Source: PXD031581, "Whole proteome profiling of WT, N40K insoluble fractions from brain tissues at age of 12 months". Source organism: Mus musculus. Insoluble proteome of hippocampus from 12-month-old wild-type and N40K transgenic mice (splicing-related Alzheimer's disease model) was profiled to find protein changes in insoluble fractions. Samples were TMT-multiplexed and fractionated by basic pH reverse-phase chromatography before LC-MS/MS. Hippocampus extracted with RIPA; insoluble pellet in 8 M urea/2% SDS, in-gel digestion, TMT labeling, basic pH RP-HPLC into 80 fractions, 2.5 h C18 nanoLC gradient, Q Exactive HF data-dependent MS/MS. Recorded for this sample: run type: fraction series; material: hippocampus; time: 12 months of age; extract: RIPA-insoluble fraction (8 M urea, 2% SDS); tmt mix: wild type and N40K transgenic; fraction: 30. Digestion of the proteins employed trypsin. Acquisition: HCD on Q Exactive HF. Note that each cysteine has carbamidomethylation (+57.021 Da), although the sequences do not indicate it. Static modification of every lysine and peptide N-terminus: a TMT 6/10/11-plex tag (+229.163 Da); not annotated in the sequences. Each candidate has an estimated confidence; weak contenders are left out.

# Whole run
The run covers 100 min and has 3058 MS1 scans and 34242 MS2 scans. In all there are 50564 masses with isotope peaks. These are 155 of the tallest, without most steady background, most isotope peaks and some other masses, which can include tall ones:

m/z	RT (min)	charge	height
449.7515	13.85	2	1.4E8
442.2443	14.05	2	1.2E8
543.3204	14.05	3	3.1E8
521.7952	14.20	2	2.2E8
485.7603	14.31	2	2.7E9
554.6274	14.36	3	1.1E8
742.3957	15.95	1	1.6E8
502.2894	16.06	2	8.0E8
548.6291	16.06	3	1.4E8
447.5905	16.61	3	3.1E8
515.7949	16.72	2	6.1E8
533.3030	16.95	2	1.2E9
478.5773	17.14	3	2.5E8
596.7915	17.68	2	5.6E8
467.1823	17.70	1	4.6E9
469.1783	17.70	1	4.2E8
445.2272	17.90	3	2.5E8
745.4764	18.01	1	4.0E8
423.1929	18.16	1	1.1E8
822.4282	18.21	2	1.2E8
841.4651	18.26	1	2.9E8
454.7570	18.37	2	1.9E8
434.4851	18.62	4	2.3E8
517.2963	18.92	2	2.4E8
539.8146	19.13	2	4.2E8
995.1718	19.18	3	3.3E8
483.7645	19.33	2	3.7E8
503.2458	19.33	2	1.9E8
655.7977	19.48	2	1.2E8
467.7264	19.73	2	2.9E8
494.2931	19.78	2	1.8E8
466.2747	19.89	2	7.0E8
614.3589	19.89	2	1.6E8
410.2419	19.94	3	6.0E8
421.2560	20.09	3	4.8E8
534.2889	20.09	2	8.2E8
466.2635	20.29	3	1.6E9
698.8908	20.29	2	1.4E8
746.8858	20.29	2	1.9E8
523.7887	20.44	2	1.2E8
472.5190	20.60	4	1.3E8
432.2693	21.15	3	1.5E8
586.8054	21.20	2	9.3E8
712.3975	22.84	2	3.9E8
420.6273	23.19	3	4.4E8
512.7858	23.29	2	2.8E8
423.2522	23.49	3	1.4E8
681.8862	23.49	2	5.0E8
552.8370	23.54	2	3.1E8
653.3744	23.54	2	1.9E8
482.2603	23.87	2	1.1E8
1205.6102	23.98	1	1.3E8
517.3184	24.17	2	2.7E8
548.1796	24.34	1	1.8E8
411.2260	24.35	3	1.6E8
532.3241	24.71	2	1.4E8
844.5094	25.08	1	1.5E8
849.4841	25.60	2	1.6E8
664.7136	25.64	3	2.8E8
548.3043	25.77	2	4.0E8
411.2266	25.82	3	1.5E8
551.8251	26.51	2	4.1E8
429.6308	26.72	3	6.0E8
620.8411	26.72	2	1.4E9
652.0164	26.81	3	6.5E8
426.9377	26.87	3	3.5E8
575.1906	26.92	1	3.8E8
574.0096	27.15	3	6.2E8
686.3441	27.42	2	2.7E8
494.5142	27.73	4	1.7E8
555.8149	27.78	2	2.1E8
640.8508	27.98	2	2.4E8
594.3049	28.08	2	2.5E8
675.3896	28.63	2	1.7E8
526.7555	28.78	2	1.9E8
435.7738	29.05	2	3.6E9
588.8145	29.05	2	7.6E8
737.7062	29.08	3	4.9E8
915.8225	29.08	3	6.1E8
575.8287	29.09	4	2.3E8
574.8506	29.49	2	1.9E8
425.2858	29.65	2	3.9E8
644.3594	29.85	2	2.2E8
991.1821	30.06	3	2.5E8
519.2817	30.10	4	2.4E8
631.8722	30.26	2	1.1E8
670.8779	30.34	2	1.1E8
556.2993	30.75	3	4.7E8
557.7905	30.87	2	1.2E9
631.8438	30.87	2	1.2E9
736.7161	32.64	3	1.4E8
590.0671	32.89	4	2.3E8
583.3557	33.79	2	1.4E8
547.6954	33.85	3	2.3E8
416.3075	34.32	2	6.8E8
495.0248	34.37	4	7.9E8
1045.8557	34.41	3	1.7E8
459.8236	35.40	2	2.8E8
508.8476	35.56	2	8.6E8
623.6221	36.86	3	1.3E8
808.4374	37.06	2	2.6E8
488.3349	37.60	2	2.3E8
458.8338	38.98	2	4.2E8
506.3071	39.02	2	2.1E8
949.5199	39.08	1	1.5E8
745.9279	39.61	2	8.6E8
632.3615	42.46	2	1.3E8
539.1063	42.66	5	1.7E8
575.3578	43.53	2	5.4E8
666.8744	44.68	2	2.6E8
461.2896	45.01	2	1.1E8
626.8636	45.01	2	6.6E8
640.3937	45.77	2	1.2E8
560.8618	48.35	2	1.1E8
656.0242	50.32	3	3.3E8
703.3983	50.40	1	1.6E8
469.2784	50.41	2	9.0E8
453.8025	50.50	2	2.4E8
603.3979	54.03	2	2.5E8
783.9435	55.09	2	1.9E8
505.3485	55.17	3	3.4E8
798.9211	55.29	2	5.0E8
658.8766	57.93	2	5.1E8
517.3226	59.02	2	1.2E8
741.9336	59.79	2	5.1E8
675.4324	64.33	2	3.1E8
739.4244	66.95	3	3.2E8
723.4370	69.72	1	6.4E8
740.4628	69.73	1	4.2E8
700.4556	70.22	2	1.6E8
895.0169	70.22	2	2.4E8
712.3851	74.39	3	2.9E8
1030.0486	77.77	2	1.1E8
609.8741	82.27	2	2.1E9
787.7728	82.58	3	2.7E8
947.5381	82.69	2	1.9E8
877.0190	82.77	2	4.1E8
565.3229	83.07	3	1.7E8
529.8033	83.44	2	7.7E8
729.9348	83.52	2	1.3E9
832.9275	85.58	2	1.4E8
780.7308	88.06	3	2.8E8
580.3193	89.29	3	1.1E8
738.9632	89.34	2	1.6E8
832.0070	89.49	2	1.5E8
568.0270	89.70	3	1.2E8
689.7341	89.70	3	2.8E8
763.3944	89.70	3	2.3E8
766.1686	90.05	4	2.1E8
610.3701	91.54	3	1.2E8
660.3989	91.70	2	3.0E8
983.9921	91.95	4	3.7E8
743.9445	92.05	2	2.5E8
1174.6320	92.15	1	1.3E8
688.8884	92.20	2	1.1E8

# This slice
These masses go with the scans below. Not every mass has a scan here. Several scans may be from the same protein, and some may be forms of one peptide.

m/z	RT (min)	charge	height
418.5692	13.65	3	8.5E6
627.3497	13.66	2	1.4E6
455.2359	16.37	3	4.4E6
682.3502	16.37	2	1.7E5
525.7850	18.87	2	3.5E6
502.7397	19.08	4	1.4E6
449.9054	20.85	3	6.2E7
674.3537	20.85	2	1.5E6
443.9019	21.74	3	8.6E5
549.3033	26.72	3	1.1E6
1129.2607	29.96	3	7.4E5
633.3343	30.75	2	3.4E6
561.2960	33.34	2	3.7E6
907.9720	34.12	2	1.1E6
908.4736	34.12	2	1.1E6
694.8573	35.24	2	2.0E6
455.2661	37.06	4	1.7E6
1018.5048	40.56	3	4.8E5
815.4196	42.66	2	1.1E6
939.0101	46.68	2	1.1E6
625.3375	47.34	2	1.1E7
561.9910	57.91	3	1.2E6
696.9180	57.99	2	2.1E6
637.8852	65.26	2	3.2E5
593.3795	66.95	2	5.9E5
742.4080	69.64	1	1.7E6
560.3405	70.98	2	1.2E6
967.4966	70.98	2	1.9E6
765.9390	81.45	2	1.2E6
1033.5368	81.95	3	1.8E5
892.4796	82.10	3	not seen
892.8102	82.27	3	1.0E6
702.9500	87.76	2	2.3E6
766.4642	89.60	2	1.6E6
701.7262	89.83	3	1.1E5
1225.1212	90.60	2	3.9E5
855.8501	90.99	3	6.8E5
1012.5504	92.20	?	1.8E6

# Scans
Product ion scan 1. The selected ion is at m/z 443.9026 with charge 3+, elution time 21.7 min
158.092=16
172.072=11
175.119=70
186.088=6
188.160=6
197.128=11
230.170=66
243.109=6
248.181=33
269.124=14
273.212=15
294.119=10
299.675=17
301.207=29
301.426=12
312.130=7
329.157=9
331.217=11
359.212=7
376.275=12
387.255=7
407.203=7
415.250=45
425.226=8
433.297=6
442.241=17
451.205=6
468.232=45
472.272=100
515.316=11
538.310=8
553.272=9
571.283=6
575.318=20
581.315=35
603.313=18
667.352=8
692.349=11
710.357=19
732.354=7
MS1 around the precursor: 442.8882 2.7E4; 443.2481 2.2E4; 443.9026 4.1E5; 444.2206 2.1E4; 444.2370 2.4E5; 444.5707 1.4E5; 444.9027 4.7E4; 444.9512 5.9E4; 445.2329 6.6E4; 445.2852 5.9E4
Peptide call: ANGMELD[-18.0106]GRR
Conf.: 0.85
Protein: Transformer-2 protein homolog alpha (Tra2a, Q6PFR5) (or a close relative)
Annotation:
y1	175.119
y2	331.217
y5²⁺	299.675
b1	301.207
b2	415.250
b3	472.272
b4	603.313
b5	732.354
y1-NH3	158.092
y4-NH3	468.232
y5-NH3	581.315
y6-NH3	710.357
a1	273.212
a2	387.255
a4	575.318
int(NG)	172.072
cleaved tag	230.170

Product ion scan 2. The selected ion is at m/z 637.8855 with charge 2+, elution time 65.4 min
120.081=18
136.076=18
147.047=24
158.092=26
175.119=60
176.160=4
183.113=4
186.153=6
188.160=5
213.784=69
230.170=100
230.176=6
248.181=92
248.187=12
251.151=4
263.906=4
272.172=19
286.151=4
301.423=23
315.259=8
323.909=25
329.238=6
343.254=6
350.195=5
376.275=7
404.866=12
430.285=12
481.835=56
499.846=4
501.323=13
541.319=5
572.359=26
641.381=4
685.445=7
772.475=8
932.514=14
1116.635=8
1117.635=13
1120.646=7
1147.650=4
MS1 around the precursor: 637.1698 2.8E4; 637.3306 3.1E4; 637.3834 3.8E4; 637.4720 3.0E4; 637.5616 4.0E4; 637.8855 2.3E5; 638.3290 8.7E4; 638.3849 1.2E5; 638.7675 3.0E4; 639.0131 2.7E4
Peptide call: LSAALSSLQR
Conf.: 0.99
Protein: Calmodulin-regulated spectrin-associated protein 3 (Camsap3, Q80VC9)
Annotation:
y1	175.119
y9	932.514
b1	343.254
b2	430.285
b3	501.323
b4	572.359
b5	685.445
b6	772.475
y1-NH3	158.092
y2-NH3	286.151
a1	315.259
cleaved tag	230.170

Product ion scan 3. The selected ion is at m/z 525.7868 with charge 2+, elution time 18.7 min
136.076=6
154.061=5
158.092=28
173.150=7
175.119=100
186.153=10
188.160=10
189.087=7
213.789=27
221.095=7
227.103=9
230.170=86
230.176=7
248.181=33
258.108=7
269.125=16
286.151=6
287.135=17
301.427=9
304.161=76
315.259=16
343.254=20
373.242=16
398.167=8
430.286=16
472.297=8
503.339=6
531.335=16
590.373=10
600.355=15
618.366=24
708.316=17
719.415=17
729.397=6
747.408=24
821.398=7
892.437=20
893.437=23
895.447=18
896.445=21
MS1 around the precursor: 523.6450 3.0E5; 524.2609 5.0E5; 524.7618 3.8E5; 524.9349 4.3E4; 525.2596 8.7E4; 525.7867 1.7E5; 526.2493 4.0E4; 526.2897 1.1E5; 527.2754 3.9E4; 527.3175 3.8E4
Peptide call: LSTSEER
Conf.: 0.99
Protein: E3 ubiquitin-protein ligase HUWE1 (Huwe1, Q7TMY8)
Annotation:
y1	175.119
y2	304.161
y6	708.316
b1	343.254
b2	430.286
b3	531.335
b4	618.366
b5	747.408
y1-NH3	158.092
y2-H2O	286.151
y2-NH3	287.135
b4-H2O	600.355
b5-H2O	729.397
a1	315.259
a3	503.339
a4	590.373
a5	719.415
int(ST)	189.087
cleaved tag	230.170

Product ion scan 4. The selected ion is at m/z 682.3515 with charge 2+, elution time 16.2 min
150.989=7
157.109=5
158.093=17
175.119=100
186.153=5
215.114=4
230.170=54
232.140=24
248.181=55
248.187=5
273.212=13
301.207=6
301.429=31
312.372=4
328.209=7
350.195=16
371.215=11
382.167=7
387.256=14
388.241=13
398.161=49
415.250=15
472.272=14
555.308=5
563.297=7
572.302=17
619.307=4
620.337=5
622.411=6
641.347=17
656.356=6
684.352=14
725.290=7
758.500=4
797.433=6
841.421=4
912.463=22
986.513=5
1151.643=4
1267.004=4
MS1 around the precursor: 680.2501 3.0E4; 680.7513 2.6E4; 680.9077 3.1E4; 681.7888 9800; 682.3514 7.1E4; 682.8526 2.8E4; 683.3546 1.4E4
Compared with scan 1, this peptide measures about 34.00 Da heavier. Recurring here: that scan's b1, b2, b3 and y1.
Peptide call: ANGM[+15.9949]ELDGRR
Conf.: 0.99
Protein: Transformer-2 protein homolog alpha (Tra2a, Q6PFR5) (or a close relative)
Annotation:
y1	175.119
y3	388.241
b1	301.207
b2	415.250
b3	472.272
b4	619.307
y1-H2O	157.109
y1-NH3	158.093
y3-NH3	371.215
b4-CH4SO	555.308
b5-CH4SO	684.352
b6-CH4SO	797.433
b7-CH4SO	912.463
a1	273.212
a2	387.256
cleaved tag	230.170

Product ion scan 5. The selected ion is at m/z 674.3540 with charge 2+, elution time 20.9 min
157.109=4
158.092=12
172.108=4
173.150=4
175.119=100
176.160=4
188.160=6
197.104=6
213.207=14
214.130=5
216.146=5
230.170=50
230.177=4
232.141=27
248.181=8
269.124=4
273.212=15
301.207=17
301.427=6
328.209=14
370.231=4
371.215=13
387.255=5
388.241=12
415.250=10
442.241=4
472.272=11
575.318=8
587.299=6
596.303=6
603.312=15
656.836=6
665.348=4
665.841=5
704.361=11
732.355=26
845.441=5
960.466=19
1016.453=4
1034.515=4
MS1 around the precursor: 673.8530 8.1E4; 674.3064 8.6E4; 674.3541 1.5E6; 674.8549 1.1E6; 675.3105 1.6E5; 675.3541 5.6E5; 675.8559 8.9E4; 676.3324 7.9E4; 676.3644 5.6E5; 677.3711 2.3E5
Against scan 4, the neutral mass is about 15.99 Da lighter. Recurring here: scan 4's b1, b2, b3, y1 and y3. Shifted by that mass: scan 4's b4 to 603.312.
Peptide call: ANGMELDGRR
Conf.: 0.99
Protein: Transformer-2 protein homolog alpha (Tra2a, Q6PFR5) (or a close relative)
Annotation:
y1	175.119
y3	388.241
b1	301.207
b2	415.250
b3	472.272
b4	603.312
b5	732.355
b6	845.441
b7	960.466
b9²⁺	587.299
y1-H2O	157.109
y1-NH3	158.092
y3-H2O	370.231
y3-NH3	371.215
a1	273.212
a2	387.255
a4	575.318
a5	704.361
prec-H2O²⁺	665.348
prec-NH3²⁺	665.841
int(GR)	214.130
int(LDGR)	442.241
cleaved tag	230.170

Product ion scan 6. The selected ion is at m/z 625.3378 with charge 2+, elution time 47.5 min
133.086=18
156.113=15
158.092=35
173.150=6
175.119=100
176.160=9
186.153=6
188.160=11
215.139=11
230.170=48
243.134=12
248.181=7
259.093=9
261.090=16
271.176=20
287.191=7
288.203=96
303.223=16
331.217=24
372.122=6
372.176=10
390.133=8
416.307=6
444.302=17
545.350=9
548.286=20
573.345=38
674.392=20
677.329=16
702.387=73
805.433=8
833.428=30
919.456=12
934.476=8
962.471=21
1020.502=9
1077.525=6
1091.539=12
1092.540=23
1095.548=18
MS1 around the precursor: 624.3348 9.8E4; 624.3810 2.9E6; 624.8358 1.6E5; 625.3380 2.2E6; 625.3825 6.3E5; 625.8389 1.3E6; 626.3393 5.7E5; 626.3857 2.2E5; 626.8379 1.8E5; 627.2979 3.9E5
Peptide call: TLEEMELR
Conf.: 0.99
Protein: ERC protein 2 (Erc2, Q6PH08) (or a close relative)
Annotation:
y1	175.119
y2	288.203
y4	548.286
y5	677.329
y7	919.456
b1	331.217
b2	444.302
b3	573.345
b4	702.387
b5	833.428
b6	962.471
y1-NH3	158.092
y2-NH3	271.176
a1	303.223
a2	416.307
a3	545.350
a4	674.392
a5	805.433
a6	934.476
int(LE-CO)	215.139
int(LE)	243.134
int(EE)	259.093
int(EM)	261.090
int(EEM-H2O)	372.122
int(LEE)	372.176
int(EEM)	390.133
cleaved tag	230.170

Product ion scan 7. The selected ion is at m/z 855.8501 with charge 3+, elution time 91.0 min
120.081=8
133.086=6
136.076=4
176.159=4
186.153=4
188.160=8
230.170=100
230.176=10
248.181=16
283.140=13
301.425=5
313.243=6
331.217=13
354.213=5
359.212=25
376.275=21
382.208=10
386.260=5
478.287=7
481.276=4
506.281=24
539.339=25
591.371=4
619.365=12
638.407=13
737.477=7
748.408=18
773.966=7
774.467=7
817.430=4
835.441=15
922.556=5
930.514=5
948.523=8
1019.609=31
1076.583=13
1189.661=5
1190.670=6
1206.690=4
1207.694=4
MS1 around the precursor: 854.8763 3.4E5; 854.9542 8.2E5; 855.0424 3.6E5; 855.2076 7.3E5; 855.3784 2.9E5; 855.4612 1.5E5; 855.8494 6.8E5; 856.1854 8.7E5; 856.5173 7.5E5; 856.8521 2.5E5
Peptide call: EFIESLQLKPGQVVYK
Conf.: 0.99
Protein: Palmitoyltransferase ZDHHC3 (Zdhhc3, Q8R173)
Annotation:
y1	376.275
y2	539.339
y3	638.407
y4	737.477
y6	922.556
y7	1019.609
b1	359.212
b2	506.281
b3	619.365
b4	748.408
b5	835.441
b6	948.523
b7	1076.583
b8	1189.661
b9²⁺	773.966
b5-H2O	817.430
b6-H2O	930.514
a1	331.217
a2	478.287
a3	591.371
int(PGQ)	283.140
int(PGQV)	382.208
int(PGQVV)	481.276
imm F	120.081
imm Y	136.076
cleaved tag	230.170
b9²⁺ iso1	774.467
b8 iso1	1190.670

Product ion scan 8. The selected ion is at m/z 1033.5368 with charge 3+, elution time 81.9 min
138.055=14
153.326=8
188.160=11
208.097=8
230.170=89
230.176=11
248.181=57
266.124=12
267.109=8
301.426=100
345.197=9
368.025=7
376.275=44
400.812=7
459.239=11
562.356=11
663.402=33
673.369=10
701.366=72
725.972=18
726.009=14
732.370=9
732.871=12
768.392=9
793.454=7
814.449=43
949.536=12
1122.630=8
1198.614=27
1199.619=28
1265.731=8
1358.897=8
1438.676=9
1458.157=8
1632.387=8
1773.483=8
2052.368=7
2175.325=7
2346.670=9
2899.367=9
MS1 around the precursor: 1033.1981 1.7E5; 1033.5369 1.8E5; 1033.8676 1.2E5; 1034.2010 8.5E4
Peptide call: DNLELPSAEHQAIESSQAGVETWK isolated at M+1
Conf.: 0.85
Protein: Splicing factor ESS-2 homolog (Ess2, O70279)
Annotation:
y1	376.275
y2	562.356
y3	663.402
b1	345.197
b2	459.239
b4	701.366
b5	814.449
b9	1198.614
b11²⁺	732.370
a4	673.369
cleaved tag	230.170
b11²⁺ iso1	732.871
b9 iso1	1199.619

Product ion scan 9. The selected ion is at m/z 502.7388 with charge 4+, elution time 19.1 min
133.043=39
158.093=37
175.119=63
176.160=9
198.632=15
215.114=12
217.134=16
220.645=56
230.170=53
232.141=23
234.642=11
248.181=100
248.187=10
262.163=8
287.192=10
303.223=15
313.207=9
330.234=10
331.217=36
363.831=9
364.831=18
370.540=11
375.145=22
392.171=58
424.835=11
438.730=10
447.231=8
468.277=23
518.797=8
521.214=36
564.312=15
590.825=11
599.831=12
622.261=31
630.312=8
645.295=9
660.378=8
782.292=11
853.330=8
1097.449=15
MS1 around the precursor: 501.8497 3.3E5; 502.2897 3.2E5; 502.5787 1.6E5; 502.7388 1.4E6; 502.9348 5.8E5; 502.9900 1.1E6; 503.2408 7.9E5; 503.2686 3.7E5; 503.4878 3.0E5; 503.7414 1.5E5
Peptide call: THTGERPFACTECGR
Conf.: 0.99
Protein: Zinc finger protein 771 (Znf771, Q8BJ90)
Annotation:
y1	175.119
y2	232.141
y3	392.171
y4	521.214
y5	622.261
y6	782.292
y7	853.330
y9	1097.449
b1	331.217
b2	468.277
b2²⁺	234.642
y1-NH3	158.093
y2-NH3	215.114
y3-NH3	375.145
a1	303.223
imm C(cam)	133.043
cleaved tag	230.170

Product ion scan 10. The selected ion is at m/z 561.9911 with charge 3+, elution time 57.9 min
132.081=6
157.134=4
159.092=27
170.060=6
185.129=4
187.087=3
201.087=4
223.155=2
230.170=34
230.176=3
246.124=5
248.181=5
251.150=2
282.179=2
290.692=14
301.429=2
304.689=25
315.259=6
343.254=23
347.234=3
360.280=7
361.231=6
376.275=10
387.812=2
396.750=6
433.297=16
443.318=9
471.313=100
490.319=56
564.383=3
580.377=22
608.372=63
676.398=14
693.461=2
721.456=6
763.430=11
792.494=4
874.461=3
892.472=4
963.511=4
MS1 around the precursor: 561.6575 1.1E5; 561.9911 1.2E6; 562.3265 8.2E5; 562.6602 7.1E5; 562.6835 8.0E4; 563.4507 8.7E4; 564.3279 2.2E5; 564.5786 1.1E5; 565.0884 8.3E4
Peptide call: LQHLAESWGGK
Conf.: 0.99
Protein: E3 ubiquitin-protein ligase HUWE1 (Huwe1, Q7TMY8)
Annotation:
y1	376.275
y2	433.297
y3	490.319
y4	676.398
y5	763.430
y6	892.472
y7	963.511
b1	343.254
b2	471.313
b3	608.372
b3²⁺	304.689
b4	721.456
b4²⁺	361.231
b5	792.494
b5²⁺	396.750
y6-H2O	874.461
a1	315.259
a2	443.318
a3	580.377
a4	693.461
int(LA-CO)	157.134
int(LA)	185.129
int(AE)	201.087
int(HL-CO)	223.155
int(HL)	251.150
imm W	159.092
cleaved tag	230.170

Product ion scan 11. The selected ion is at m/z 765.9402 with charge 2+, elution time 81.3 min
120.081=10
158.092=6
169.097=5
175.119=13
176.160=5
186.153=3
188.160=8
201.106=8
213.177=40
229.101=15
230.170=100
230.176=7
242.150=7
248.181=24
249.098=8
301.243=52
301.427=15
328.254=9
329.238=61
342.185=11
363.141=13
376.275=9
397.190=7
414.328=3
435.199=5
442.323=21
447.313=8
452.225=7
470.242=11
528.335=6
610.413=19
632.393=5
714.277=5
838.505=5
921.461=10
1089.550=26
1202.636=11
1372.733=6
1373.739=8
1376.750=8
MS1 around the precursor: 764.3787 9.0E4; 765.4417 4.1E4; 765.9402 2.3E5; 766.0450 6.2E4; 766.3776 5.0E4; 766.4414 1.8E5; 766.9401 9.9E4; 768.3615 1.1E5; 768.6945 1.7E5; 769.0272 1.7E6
Peptide call: VLPAPMLQYGGR
Conf.: 0.99
Protein: Protein argonaute-3 (Ago3, Q8CJF9) (or a close relative)
Annotation:
y1	175.119
y4	452.225
y8	921.461
y10	1089.550
y11	1202.636
b1	329.238
b2	442.323
b4	610.413
b6	838.505
y1-NH3	158.092
y4-NH3	435.199
a1	301.243
a2	414.328
int(PML)	342.185
int(PAPM)	397.190
int(PMLQ)	470.242
cleaved tag	230.170

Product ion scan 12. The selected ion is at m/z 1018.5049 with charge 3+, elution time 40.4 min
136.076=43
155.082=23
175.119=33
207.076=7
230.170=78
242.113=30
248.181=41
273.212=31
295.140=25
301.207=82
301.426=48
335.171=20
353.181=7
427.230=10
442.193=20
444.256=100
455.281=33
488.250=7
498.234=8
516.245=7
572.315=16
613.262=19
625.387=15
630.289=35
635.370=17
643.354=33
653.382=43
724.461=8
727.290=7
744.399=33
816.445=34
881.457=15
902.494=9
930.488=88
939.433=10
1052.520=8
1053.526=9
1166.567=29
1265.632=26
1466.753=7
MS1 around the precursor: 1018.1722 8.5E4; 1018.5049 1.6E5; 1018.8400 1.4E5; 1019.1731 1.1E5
Peptide call: APGPTYNPGSAESESLVNGNHTAQPATR isolated at M+1
Conf.: 0.99
Protein: Pleckstrin homology-like domain family B member 1 (Phldb1, Q6PDH0)
Annotation:
y1	175.119
y4	444.256
y5	572.315
y6	643.354
y7	744.399
y8	881.457
y10	1052.520
y11	1166.567
y12	1265.632
b1	301.207
b3	455.281
b5	653.382
b6	816.445
b7	930.488
y4-NH3	427.230
b5-H2O	635.370
a1	273.212
a5	625.387
a7	902.494
int(PG)	155.082
int(PGS)	242.113
int(PGPT)	353.181
int(PGSAE)	442.193
int(PGPTY)	516.245
int(PGPTYN)	630.289
imm Y	136.076
cleaved tag	230.170
y10 iso1	1053.526

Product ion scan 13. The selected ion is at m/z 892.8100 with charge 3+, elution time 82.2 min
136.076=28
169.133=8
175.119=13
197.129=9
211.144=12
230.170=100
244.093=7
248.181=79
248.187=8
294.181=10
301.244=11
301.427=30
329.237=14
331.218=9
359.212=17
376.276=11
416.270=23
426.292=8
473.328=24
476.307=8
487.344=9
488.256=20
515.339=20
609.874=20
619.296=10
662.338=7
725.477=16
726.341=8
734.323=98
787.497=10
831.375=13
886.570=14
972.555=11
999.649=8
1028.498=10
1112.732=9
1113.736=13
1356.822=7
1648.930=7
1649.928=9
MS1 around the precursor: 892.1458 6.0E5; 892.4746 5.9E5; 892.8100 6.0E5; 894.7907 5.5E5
Peptide call: EEMDPPVYEQDLIVASRPK isolated at M+2
Conf.: 0.50
Lower-ranked matches: EEMDPPVYEQ[+0.9840]DLIVASRPK isolated at M+1, probability 0.45
The 1 Da shift has two readings: isotope or deamidation.
Protein: Centriolar and ciliogenesis-associated protein HYLS1 (Hyls1, Q9CXX0)
Annotation, assuming the first:
y1	376.276
y2	473.328
y5	787.497
y6	886.570
y7	999.649
y8	1112.732
b1	359.212
b2	488.256
b3	619.296
b4	734.323
b5	831.375
a1	331.218
int(PPV)	294.181
imm Y	136.076
cleaved tag	230.170
y8 iso1	1113.736

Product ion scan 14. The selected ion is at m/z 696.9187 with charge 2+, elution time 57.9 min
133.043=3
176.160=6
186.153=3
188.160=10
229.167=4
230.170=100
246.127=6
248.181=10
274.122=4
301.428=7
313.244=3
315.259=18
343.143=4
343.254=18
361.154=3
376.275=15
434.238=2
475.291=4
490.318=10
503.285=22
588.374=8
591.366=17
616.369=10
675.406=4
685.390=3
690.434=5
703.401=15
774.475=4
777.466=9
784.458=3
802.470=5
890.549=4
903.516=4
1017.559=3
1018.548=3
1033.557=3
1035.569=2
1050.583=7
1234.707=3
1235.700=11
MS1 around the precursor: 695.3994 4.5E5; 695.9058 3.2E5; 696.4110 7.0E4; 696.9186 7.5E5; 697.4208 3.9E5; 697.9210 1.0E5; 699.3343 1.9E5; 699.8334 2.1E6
Peptide call: ICLSSNLK
Conf.: 0.40
Lower-ranked matches: ICISSNLK, probability 0.40; ICLSSLNK, probability 0.05
Protein: Predicted gene 12185 (Gm12185, Q5NCB2), if the peptide is right
Annotation, assuming the first:
y1	376.275
y4	690.434
y5	777.466
y6	890.549
y7	1050.583
b1	343.254
b2	503.285
b3	616.369
b4	703.401
b7	1017.559
y7-NH3	1033.557
b4-H2O	685.390
a1	315.259
a2	475.291
a3	588.374
a4	675.406
int(CLS-H2O)	343.143
int(CLS)	361.154
imm C(cam)	133.043
cleaved tag	230.170

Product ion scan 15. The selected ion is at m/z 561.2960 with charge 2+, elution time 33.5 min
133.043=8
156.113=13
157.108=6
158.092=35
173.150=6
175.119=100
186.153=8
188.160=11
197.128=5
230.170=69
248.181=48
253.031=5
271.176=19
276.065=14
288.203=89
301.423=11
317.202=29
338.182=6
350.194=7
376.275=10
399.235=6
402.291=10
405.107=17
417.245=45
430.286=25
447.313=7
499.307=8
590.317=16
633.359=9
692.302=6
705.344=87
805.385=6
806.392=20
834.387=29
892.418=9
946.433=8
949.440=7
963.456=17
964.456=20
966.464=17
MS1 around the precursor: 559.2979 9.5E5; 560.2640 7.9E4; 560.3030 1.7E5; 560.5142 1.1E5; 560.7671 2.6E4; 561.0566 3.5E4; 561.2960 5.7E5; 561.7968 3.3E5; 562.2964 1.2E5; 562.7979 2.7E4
Peptide call: SLCDELR
Conf.: 0.99
Protein: Microtubule-associated protein 1S (Map1s, Q8C052)
Annotation:
y1	175.119
y2	288.203
y3	417.245
y5	692.302
y6	805.385
b1	317.202
b2	430.286
b3	590.317
b4	705.344
b5	834.387
y1-H2O	157.108
y1-NH3	158.092
y2-NH3	271.176
y3-H2O	399.235
a2	402.291
a5	806.392
int(CD)	276.065
int(CDE)	405.107
imm C(cam)	133.043
cleaved tag	230.170

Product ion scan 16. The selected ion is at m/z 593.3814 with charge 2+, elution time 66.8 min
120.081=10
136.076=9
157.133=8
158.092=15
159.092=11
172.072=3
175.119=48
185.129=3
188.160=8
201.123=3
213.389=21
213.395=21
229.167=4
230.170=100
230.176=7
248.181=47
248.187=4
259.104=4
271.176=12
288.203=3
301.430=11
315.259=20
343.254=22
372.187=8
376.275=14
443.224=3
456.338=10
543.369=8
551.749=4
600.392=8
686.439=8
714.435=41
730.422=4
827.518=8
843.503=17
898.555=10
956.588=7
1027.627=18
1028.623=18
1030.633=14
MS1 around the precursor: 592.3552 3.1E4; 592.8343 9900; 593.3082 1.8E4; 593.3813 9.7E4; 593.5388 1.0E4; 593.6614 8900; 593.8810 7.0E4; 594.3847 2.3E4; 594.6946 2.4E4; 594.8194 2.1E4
Peptide call: ILSGNLALR
Conf.: 0.99
Protein: Transmembrane protein 177 (Tmem177, Q8BPE4)
Annotation:
y1	175.119
y2	288.203
y7	730.422
y8	843.503
b1	343.254
b2	456.338
b3	543.369
b4	600.392
b5	714.435
b6	827.518
b7	898.555
y1-NH3	158.092
y2-NH3	271.176
a1	315.259
a5	686.439
int(SGN)	259.104
int(LSGN)	372.187
cleaved tag	230.170

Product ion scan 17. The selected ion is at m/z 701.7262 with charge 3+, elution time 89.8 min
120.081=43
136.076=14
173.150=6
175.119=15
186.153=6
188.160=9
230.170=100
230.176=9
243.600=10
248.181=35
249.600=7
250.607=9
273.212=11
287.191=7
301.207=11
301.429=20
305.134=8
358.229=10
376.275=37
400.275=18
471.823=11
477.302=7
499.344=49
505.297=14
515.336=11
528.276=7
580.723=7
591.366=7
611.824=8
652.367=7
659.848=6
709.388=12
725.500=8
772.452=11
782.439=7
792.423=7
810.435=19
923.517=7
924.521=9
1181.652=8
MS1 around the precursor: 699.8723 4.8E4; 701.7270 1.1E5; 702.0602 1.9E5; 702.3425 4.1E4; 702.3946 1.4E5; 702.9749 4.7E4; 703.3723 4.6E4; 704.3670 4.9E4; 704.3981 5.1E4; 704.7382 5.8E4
Peptide call: AGFFGTIVEYGAERK
Conf.: 0.99
Protein: DnaJ homolog subfamily C member 11 (Dnajc11, Q5U458)
Annotation:
y1	376.275
b1	301.207
b2	358.229
b3	505.297
b4	652.367
b5	709.388
b6	810.435
b7	923.517
y5-NH3	772.452
b6-H2O	792.423
a1	273.212
a3	477.302
a6	782.439
imm F	120.081
imm Y	136.076
cleaved tag	230.170

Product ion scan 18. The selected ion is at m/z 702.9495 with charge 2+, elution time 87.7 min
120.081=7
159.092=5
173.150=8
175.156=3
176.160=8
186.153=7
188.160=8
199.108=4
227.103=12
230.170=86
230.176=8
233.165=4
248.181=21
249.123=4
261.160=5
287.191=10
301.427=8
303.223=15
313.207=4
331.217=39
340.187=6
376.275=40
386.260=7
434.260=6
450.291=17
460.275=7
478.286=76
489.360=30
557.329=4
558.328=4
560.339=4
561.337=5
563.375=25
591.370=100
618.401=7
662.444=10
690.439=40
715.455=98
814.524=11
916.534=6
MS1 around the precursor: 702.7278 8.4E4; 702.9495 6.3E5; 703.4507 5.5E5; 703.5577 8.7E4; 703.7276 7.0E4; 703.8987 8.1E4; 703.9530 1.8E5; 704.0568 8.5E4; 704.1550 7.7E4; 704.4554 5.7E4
Peptide call: TFLVPEIK
Conf.: 0.99
Protein: Calmodulin-regulated spectrin-associated protein 3 (Camsap3, Q80VC9)
Annotation:
y1	376.275
y2	489.360
y3	618.401
y4	715.455
y5	814.524
b1	331.217
b2	478.286
b3	591.370
b4	690.439
b6	916.534
b2-H2O	460.275
a1	303.223
a2	450.291
a3	563.375
a4	662.444
int(PE-CO)	199.108
int(PE)	227.103
int(FL-CO)	233.165
int(FL)	261.160
int(PEI)	340.187
imm F	120.081
cleaved tag	230.170

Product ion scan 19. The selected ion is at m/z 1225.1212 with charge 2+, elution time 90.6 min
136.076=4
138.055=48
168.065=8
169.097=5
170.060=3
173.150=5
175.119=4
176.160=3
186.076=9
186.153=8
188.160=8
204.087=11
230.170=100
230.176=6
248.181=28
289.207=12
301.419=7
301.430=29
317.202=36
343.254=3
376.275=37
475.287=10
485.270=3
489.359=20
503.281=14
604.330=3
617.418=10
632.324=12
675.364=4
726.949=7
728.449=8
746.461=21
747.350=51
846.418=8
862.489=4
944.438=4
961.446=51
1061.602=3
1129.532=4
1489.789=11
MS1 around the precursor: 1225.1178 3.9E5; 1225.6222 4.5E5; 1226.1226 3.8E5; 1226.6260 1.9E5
Peptide call: SWEDVDPAVCSLDEQLK
Conf.: 0.99
Protein: Microtubule-associated protein 1S (Map1s, Q8C052)
Annotation:
y1	376.275
y2	489.359
y3	617.418
y4	746.461
y7	1061.602
b1	317.202
b2	503.281
b3	632.324
b4	747.350
b5	846.418
b6	961.446
b8	1129.532
y4-H2O	728.449
b2-H2O	485.270
a1	289.207
a2	475.287
a3	604.330
int(PA)	169.097
cleaved tag	230.170

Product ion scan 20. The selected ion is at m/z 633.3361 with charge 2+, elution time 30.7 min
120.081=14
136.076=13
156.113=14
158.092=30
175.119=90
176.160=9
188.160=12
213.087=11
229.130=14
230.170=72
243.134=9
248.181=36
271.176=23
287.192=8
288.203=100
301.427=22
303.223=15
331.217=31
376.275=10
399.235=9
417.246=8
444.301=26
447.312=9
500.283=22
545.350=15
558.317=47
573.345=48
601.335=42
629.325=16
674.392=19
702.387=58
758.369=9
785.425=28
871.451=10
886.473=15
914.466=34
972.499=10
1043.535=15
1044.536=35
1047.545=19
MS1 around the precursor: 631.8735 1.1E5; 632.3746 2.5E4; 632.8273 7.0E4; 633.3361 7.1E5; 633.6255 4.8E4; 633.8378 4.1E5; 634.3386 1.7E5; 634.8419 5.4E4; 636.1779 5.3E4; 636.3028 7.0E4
Against scan 6, this peptide measures about 16.00 Da heavier. Shared peaks include that scan's b1, b2, b3, b4, y1 and y2.
Peptide call: TLEEM[+15.9949]ELR
Conf.: 0.99
Protein: ERC protein 2 (Erc2, Q6PH08) (or a close relative)
Annotation:
y1	175.119
y2	288.203
y3	417.246
b1	331.217
b2	444.301
b3	573.345
b4	702.387
y1-NH3	158.092
y2-NH3	271.176
y3-H2O	399.235
y4-CH4SO	500.283
y5-CH4SO	629.325
y6-CH4SO	758.369
y7-CH4SO	871.451
b5-CH4SO	785.425
b6-CH4SO	914.466
a1	303.223
a3	545.350
a4	674.392
prec-CH4SO²⁺	601.335
int(LE)	243.134
cleaved tag	230.170

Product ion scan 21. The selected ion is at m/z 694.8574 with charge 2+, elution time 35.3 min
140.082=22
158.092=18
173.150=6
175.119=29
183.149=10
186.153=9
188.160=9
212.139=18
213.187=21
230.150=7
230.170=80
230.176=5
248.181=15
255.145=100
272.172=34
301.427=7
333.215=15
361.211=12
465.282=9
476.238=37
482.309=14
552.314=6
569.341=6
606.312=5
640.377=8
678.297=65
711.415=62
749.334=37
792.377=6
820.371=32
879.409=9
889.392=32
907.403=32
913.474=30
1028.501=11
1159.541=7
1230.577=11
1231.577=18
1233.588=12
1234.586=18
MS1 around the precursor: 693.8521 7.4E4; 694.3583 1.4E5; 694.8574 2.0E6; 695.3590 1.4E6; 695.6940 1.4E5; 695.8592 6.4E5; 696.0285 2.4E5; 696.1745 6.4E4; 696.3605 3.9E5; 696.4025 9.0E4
Peptide call: MDSDAASPLPR
Conf.: 0.99
Protein: Pleckstrin homology-like domain family B member 1 (Phldb1, Q6PDH0)
Annotation:
y1	175.119
y2	272.172
y4	482.309
y5	569.341
y6	640.377
y7	711.415
y9	913.474
y10	1028.501
b1	361.211
b2	476.238
b4	678.297
b5	749.334
b6	820.371
b7	907.403
y1-NH3	158.092
y2-NH3	255.145
y4-NH3	465.282
y5-NH3	552.314
b7-H2O	889.392
a1	333.215
a6	792.377
a7	879.409
cleaved tag	230.170

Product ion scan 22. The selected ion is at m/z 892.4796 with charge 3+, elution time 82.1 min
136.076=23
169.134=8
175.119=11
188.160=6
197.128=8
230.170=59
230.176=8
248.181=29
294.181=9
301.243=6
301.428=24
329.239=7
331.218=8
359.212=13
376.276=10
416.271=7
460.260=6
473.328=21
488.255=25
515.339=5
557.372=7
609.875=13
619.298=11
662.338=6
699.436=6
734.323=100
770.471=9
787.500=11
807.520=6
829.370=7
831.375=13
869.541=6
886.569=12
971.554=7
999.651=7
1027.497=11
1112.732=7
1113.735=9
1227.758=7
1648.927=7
Peptide call: EEMDPPVYEQDLIVASRPK isolated at M+1
Conf.: 0.95
Protein: Centriolar and ciliogenesis-associated protein HYLS1 (Hyls1, Q9CXX0)
Annotation:
y1	376.276
y2	473.328
y5	787.500
y6	886.569
y7	999.651
y8	1112.732
y9	1227.758
b1	359.212
b2	488.255
b3	619.298
b4	734.323
b5	831.375
b7	1027.497
y4-NH3	699.436
y5-NH3	770.471
y6-NH3	869.541
a1	331.218
a2	460.260
int(PV-CO)	169.134
int(PV)	197.128
int(PPV)	294.181
imm Y	136.076
cleaved tag	230.170
y8 iso1	1113.735

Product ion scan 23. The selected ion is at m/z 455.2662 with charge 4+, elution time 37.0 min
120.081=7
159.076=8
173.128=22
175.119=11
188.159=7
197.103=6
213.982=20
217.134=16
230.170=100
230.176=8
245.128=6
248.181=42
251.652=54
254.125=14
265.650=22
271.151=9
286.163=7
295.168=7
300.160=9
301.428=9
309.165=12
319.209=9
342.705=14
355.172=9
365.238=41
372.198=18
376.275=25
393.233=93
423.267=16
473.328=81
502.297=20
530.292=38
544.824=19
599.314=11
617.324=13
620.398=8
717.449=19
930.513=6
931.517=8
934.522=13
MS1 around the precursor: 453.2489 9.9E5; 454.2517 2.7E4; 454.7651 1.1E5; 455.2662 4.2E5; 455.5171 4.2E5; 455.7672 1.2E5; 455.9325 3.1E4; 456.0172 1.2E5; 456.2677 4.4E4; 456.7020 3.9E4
Peptide call: YHSLTGGRPFPK
Conf.: 0.99
Protein: Pleckstrin homology-like domain family B member 1 (Phldb1, Q6PDH0)
Annotation:
y1	376.275
y2	473.328
y3	620.398
y4	717.449
y8²⁺	544.824
b1	393.233
b2	530.292
b2²⁺	265.650
b3	617.324
b3²⁺	309.165
b3-H2O	599.314
b3-H2O²⁺	300.160
a1	365.238
a2	502.297
int(TG)	159.076
int(PF-CO)	217.134
int(PF)	245.128
int(GGR)	271.151
int(TGGR)	372.198
imm F	120.081
cleaved tag	230.170

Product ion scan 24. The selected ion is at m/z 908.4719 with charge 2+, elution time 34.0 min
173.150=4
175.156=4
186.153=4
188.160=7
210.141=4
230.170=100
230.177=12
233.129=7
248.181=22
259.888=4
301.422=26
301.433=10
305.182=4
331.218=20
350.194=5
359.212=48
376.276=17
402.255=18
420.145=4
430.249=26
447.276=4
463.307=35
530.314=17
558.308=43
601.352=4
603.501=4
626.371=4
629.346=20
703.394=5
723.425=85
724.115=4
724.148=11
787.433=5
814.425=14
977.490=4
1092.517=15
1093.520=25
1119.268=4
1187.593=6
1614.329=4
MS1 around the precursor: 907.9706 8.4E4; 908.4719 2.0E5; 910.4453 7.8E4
Peptide call: EAQAGQYDPYSK isolated at M+1
Conf.: 0.99
Protein: Centriolar and ciliogenesis-associated protein HYLS1 (Hyls1, Q9CXX0)
Annotation:
y1	376.276
y2	463.307
y3	626.371
y4	723.425
b1	359.212
b2	430.249
b3	558.308
b4	629.346
b6	814.425
b7	977.490
b8	1092.517
a1	331.218
a2	402.255
a3	530.314
a4	601.352
cleaved tag	230.170
b8 iso1	1093.520

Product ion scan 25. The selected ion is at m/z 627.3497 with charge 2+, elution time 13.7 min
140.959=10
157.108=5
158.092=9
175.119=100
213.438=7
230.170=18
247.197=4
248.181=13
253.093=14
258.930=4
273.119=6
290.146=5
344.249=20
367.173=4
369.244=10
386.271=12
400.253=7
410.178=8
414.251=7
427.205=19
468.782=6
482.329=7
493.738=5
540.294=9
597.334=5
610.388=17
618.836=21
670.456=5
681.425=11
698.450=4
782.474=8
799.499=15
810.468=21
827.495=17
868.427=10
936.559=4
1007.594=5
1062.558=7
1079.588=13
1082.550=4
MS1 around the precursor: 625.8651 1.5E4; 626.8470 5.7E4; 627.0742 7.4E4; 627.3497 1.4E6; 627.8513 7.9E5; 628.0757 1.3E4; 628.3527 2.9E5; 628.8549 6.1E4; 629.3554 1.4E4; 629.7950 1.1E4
Peptide call: RLQAEHDR
Conf.: 0.99
Protein: ERC protein 2 (Erc2, Q6PH08)
Annotation:
y1	175.119
y2	290.146
y3	427.205
y7	868.427
b1	386.271
b4	698.450
b5	827.495
b5²⁺	414.251
b7	1079.588
b7²⁺	540.294
y1-H2O	157.108
y1-NH3	158.092
y2-NH3	273.119
y3-NH3	410.178
b2-NH3	482.329
b3-NH3	610.388
b4-NH3	681.425
b5-NH3	810.468
b7-NH3	1062.558
a4	670.456
a5	799.499
prec-NH3²⁺	618.836
int(HD)	253.093
cleaved tag	230.170

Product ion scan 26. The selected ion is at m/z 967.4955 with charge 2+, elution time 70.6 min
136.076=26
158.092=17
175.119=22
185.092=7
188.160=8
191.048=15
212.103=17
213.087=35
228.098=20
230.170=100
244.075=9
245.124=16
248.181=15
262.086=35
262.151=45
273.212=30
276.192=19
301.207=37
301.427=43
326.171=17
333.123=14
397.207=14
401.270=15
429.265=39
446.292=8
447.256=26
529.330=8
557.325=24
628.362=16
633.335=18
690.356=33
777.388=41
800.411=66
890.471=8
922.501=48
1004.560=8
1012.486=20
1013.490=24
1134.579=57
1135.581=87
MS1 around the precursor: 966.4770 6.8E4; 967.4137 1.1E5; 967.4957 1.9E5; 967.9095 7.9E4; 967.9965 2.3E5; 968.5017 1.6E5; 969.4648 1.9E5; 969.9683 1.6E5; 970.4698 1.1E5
Peptide call: AQQAGDPDLAAYLESR
Conf.: 0.99
Protein: Diacylglycerol kinase iota (Dgki, D3YWQ0)
Annotation:
y1	175.119
y2	262.151
y8	922.501
y10	1134.579
b1	301.207
b2	429.265
b3	557.325
b4	628.362
b6	800.411
b8	1012.486
y1-NH3	158.092
y2-NH3	245.124
a1	273.212
a2	401.270
a3	529.330
int(DP-CO)	185.092
int(DP)	213.087
int(PDL)	326.171
int(PDLA)	397.207
imm Y	136.076
cleaved tag	230.170
b8 iso1	1013.490

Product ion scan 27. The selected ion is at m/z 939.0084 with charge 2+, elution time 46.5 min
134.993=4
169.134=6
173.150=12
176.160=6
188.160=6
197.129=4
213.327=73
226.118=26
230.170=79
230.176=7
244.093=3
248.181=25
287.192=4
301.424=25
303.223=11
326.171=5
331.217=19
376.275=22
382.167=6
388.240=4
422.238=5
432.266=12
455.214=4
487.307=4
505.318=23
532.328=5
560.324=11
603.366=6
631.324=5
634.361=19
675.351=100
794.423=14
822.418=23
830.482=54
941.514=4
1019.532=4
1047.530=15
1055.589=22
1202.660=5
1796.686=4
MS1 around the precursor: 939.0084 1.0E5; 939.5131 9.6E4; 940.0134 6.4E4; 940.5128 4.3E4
Peptide call: TTQDFPQPVEEK
Conf.: 0.99
Protein: Ubiquinol-cytochrome c reductase complex assembly factor 1 (Uqcc1, Q9CWU6)
Annotation:
y1	376.275
y2	505.318
y3	634.361
y5	830.482
y7	1055.589
y8	1202.660
b1	331.217
b2	432.266
b3	560.324
b4	675.351
b5	822.418
b7	1047.530
y2-H2O	487.307
y6-NH3	941.514
a1	303.223
a3	532.328
a5	794.423
a7	1019.532
int(PV-CO)	169.134
int(PV)	197.129
int(PQ)	226.118
int(QD)	244.093
int(PVE)	326.171
int(PQPV)	422.238
int(PVEE)	455.214
cleaved tag	230.170

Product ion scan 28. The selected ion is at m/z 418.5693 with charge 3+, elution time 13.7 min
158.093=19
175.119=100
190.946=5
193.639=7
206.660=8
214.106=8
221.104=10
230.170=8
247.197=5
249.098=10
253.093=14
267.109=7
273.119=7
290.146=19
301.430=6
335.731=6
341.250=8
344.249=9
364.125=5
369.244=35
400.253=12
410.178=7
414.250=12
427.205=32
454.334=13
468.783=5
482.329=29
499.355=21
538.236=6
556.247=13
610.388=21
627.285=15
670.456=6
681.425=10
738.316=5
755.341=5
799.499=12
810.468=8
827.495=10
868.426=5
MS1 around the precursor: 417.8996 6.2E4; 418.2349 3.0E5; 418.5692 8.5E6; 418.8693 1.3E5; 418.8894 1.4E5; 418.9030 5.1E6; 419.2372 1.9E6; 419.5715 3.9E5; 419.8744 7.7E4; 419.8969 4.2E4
The same neutral mass as scan 25, at another charge and at about the same time. Shared peaks include that scan's b5, b5²⁺, y1, y2, y3 and y7.
Peptide call: RLQAEHDR
Conf.: 0.99
Protein: ERC protein 2 (Erc2, Q6PH08)
Annotation:
y1	175.119
y2	290.146
y3	427.205
y3²⁺	214.106
y4	556.247
y5	627.285
y6	755.341
y7	868.426
b1²⁺	193.639
b2	499.355
b5	827.495
b5²⁺	414.250
y1-NH3	158.093
y2-NH3	273.119
y3-NH3	410.178
y4-H2O	538.236
y6-NH3	738.316
b2-NH3	482.329
b3-NH3	610.388
b4-NH3	681.425
b5-NH3	810.468
a5	799.499
int(EH-H2O)	249.098
int(HD)	253.093
int(EH)	267.109
cleaved tag	230.170

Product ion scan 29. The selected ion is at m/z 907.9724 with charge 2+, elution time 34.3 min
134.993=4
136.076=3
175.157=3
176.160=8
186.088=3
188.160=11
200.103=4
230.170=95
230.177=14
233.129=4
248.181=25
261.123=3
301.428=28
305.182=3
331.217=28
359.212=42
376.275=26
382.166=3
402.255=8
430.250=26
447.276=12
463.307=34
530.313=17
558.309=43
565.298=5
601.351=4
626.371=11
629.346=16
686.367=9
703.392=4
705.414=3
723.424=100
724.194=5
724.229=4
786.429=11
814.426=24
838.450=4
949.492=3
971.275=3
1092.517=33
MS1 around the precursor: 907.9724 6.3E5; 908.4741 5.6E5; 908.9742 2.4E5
Peptide call: EAQAGQYDPYSK
Conf.: 0.99
Protein: Centriolar and ciliogenesis-associated protein HYLS1 (Hyls1, Q9CXX0)
Annotation:
y1	376.275
y2	463.307
y3	626.371
y4	723.424
y5	838.450
b1	359.212
b2	430.250
b3	558.309
b4	629.346
b5	686.367
b6	814.426
b8	1092.517
y4-H2O	705.414
a1	331.217
a2	402.255
a3	530.313
a4	601.351
a6	786.429
int(GQ)	186.088
int(AQ)	200.103
int(PY-CO)	233.129
int(PY)	261.123
imm Y	136.076
cleaved tag	230.170

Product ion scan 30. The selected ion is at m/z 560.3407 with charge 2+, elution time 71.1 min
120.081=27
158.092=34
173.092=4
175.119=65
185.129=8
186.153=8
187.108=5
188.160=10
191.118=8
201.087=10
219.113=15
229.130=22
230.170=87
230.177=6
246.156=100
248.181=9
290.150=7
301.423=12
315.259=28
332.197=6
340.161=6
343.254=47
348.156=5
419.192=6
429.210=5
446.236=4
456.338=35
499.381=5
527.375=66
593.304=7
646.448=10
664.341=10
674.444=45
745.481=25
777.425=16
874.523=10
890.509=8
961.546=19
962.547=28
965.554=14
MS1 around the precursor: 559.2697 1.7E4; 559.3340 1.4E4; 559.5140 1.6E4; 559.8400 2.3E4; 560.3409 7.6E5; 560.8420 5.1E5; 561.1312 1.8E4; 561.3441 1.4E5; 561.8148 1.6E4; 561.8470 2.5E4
Peptide call: LLAFAEAR
Conf.: 0.99
Protein: Probable N-acetyltransferase 14 (Nat14, Q8BVG8) (or a close relative)
Annotation:
y1	175.119
y2	246.156
y4	446.236
y5	593.304
y6	664.341
y7	777.425
b1	343.254
b2	456.338
b3	527.375
b4	674.444
b5	745.481
b6	874.523
y1-NH3	158.092
y2-NH3	229.130
y4-NH3	429.210
a1	315.259
a3	499.381
a4	646.448
int(AE-CO)	173.092
int(LA)	185.129
int(AF-CO)	191.118
int(AE)	201.087
int(AF)	219.113
int(AFA)	290.150
int(LAF)	332.197
int(FAE)	348.156
int(AFAE)	419.192
imm F	120.081
cleaved tag	230.170

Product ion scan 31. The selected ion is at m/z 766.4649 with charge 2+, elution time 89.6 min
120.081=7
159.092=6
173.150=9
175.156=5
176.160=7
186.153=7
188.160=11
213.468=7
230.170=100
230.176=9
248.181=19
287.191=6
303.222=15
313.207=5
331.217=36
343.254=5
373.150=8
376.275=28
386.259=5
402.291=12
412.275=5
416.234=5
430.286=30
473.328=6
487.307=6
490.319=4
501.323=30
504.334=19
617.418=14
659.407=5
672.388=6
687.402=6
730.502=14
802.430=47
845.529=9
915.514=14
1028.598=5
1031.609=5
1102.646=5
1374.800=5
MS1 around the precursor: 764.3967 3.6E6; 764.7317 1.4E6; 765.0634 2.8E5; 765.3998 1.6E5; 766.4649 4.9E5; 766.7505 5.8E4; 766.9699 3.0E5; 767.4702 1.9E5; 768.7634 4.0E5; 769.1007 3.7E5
Peptide call: TVAWDLLQK
Conf.: 0.99
Protein: ubiquitinyl hydrolase 1 (Usp31, E9Q6Y8)
Annotation:
y1	376.275
y2	504.334
y3	617.418
y4	730.502
y5	845.529
y6	1031.609
y7	1102.646
b1	331.217
b2	430.286
b3	501.323
b4	687.402
b5	802.430
b6	915.514
b7	1028.598
y2-NH3	487.307
b2-H2O	412.275
a1	303.222
a2	402.291
a3	473.328
a4	659.407
int(AWD)	373.150
imm W	159.092
cleaved tag	230.170

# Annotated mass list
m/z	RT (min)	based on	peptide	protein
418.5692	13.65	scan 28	RLQAEHDR	Erc2
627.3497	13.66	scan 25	RLQAEHDR	Erc2
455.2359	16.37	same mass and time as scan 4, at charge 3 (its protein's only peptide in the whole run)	ANGM[+15.9949]ELDGRR	Tra2a (or a close relative) (rests on one peptide)
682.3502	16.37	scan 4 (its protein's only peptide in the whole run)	ANGM[+15.9949]ELDGRR	Tra2a (or a close relative) (rests on one peptide)
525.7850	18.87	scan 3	LSTSEER	Huwe1
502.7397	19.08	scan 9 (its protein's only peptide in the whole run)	THTGERPFACTECGR	Znf771 (rests on one peptide)
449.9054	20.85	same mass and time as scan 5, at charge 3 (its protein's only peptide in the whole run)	ANGMELDGRR	Tra2a (or a close relative) (rests on one peptide)
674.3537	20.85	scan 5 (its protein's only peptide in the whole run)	ANGMELDGRR	Tra2a (or a close relative) (rests on one peptide)
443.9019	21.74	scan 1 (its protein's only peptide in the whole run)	ANGMELD[-18.0106]GRR	Tra2a (or a close relative) (rests on one peptide)
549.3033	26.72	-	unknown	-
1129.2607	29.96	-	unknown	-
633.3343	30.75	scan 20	TLEEM[+15.9949]ELR	Erc2 (or a close relative)
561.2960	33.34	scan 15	SLCDELR	Map1s
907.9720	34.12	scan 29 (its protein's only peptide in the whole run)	EAQAGQYDPYSK	Hyls1 (rests on one peptide)
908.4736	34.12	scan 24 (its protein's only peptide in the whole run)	EAQAGQYDPYSK isolated at M+1	Hyls1 (rests on one peptide)
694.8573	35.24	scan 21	MDSDAASPLPR	Phldb1
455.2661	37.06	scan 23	YHSLTGGRPFPK	Phldb1
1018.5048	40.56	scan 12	APGPTYNPGSAESESLVNGNHTAQPATR isolated at M+1	Phldb1
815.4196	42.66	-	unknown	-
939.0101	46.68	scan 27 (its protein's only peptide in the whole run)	TTQDFPQPVEEK	Uqcc1 (rests on one peptide)
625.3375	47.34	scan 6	TLEEMELR	Erc2 (or a close relative)
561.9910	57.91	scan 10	LQHLAESWGGK	Huwe1
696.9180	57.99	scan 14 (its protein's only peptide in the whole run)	ICLSSNLK (only a guess)	Predicted gene 12185 (Q5NCB2), if the peptide is right (rests on one peptide)
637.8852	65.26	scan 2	LSAALSSLQR	Camsap3
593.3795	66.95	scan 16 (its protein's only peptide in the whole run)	ILSGNLALR	Tmem177 (rests on one peptide)
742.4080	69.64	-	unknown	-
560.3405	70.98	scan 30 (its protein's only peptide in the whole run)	LLAFAEAR	Nat14 (or a close relative) (rests on one peptide)
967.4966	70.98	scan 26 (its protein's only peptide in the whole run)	AQQAGDPDLAAYLESR	Dgki (rests on one peptide)
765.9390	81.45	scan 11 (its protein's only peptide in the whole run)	VLPAPMLQYGGR	Ago3 (or a close relative) (rests on one peptide)
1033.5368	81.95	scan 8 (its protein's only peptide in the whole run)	DNLELPSAEHQAIESSQAGVETWK isolated at M+1	Ess2 (rests on one peptide)
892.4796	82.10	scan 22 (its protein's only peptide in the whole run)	EEMDPPVYEQDLIVASRPK isolated at M+1	Hyls1 (rests on one peptide)
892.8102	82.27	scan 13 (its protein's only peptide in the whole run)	EEMDPPVYEQDLIVASRPK isolated at M+2 (uncertain)	Hyls1 (rests on one peptide)
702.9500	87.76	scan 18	TFLVPEIK	Camsap3
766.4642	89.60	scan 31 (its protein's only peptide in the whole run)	TVAWDLLQK	Usp31 (rests on one peptide)
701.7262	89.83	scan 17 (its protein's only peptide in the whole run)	AGFFGTIVEYGAERK	Dnajc11 (rests on one peptide)
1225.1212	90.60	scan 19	SWEDVDPAVCSLDEQLK	Map1s
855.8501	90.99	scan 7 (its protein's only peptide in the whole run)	EFIESLQLKPGQVVYK	Zdhhc3 (rests on one peptide)
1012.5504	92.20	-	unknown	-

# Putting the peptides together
- Scans 2 and 18: 2 peptides of Calmodulin-regulated spectrin-associated protein 3 (Camsap3, Q80VC9). These scans cover residues 15-22 and 704-713 of its 1252 residues.
- Scans 3 and 10: 2 peptides of E3 ubiquitin-protein ligase HUWE1 (Huwe1, Q7TMY8). These scans cover residues 163-173 and 3245-3251 of its 4377 residues.
- Scans 6, 20, 25 and 28: 2 peptides of ERC protein 2 (Erc2, Q6PH08). These scans cover residues 265-272 and 283-290 of its 957 residues. 1 of the peptides could also come from a close relative.
- Scans 12, 21 and 23: 3 peptides of Pleckstrin homology-like domain family B member 1 (Phldb1, Q6PDH0). These scans cover residues 151-178, 899-910 and 970-980 of its 1371 residues.
- Scans 13, 22, 24 and 29: 2 peptides of Centriolar and ciliogenesis-associated protein HYLS1 (Hyls1, Q9CXX0). These scans cover residues 56-67 and 190-208 of its 307 residues.
- Scans 15 and 19: 2 peptides of Microtubule-associated protein 1S (Map1s, Q8C052). These scans cover residues 45-61 and 100-106 of its 973 residues.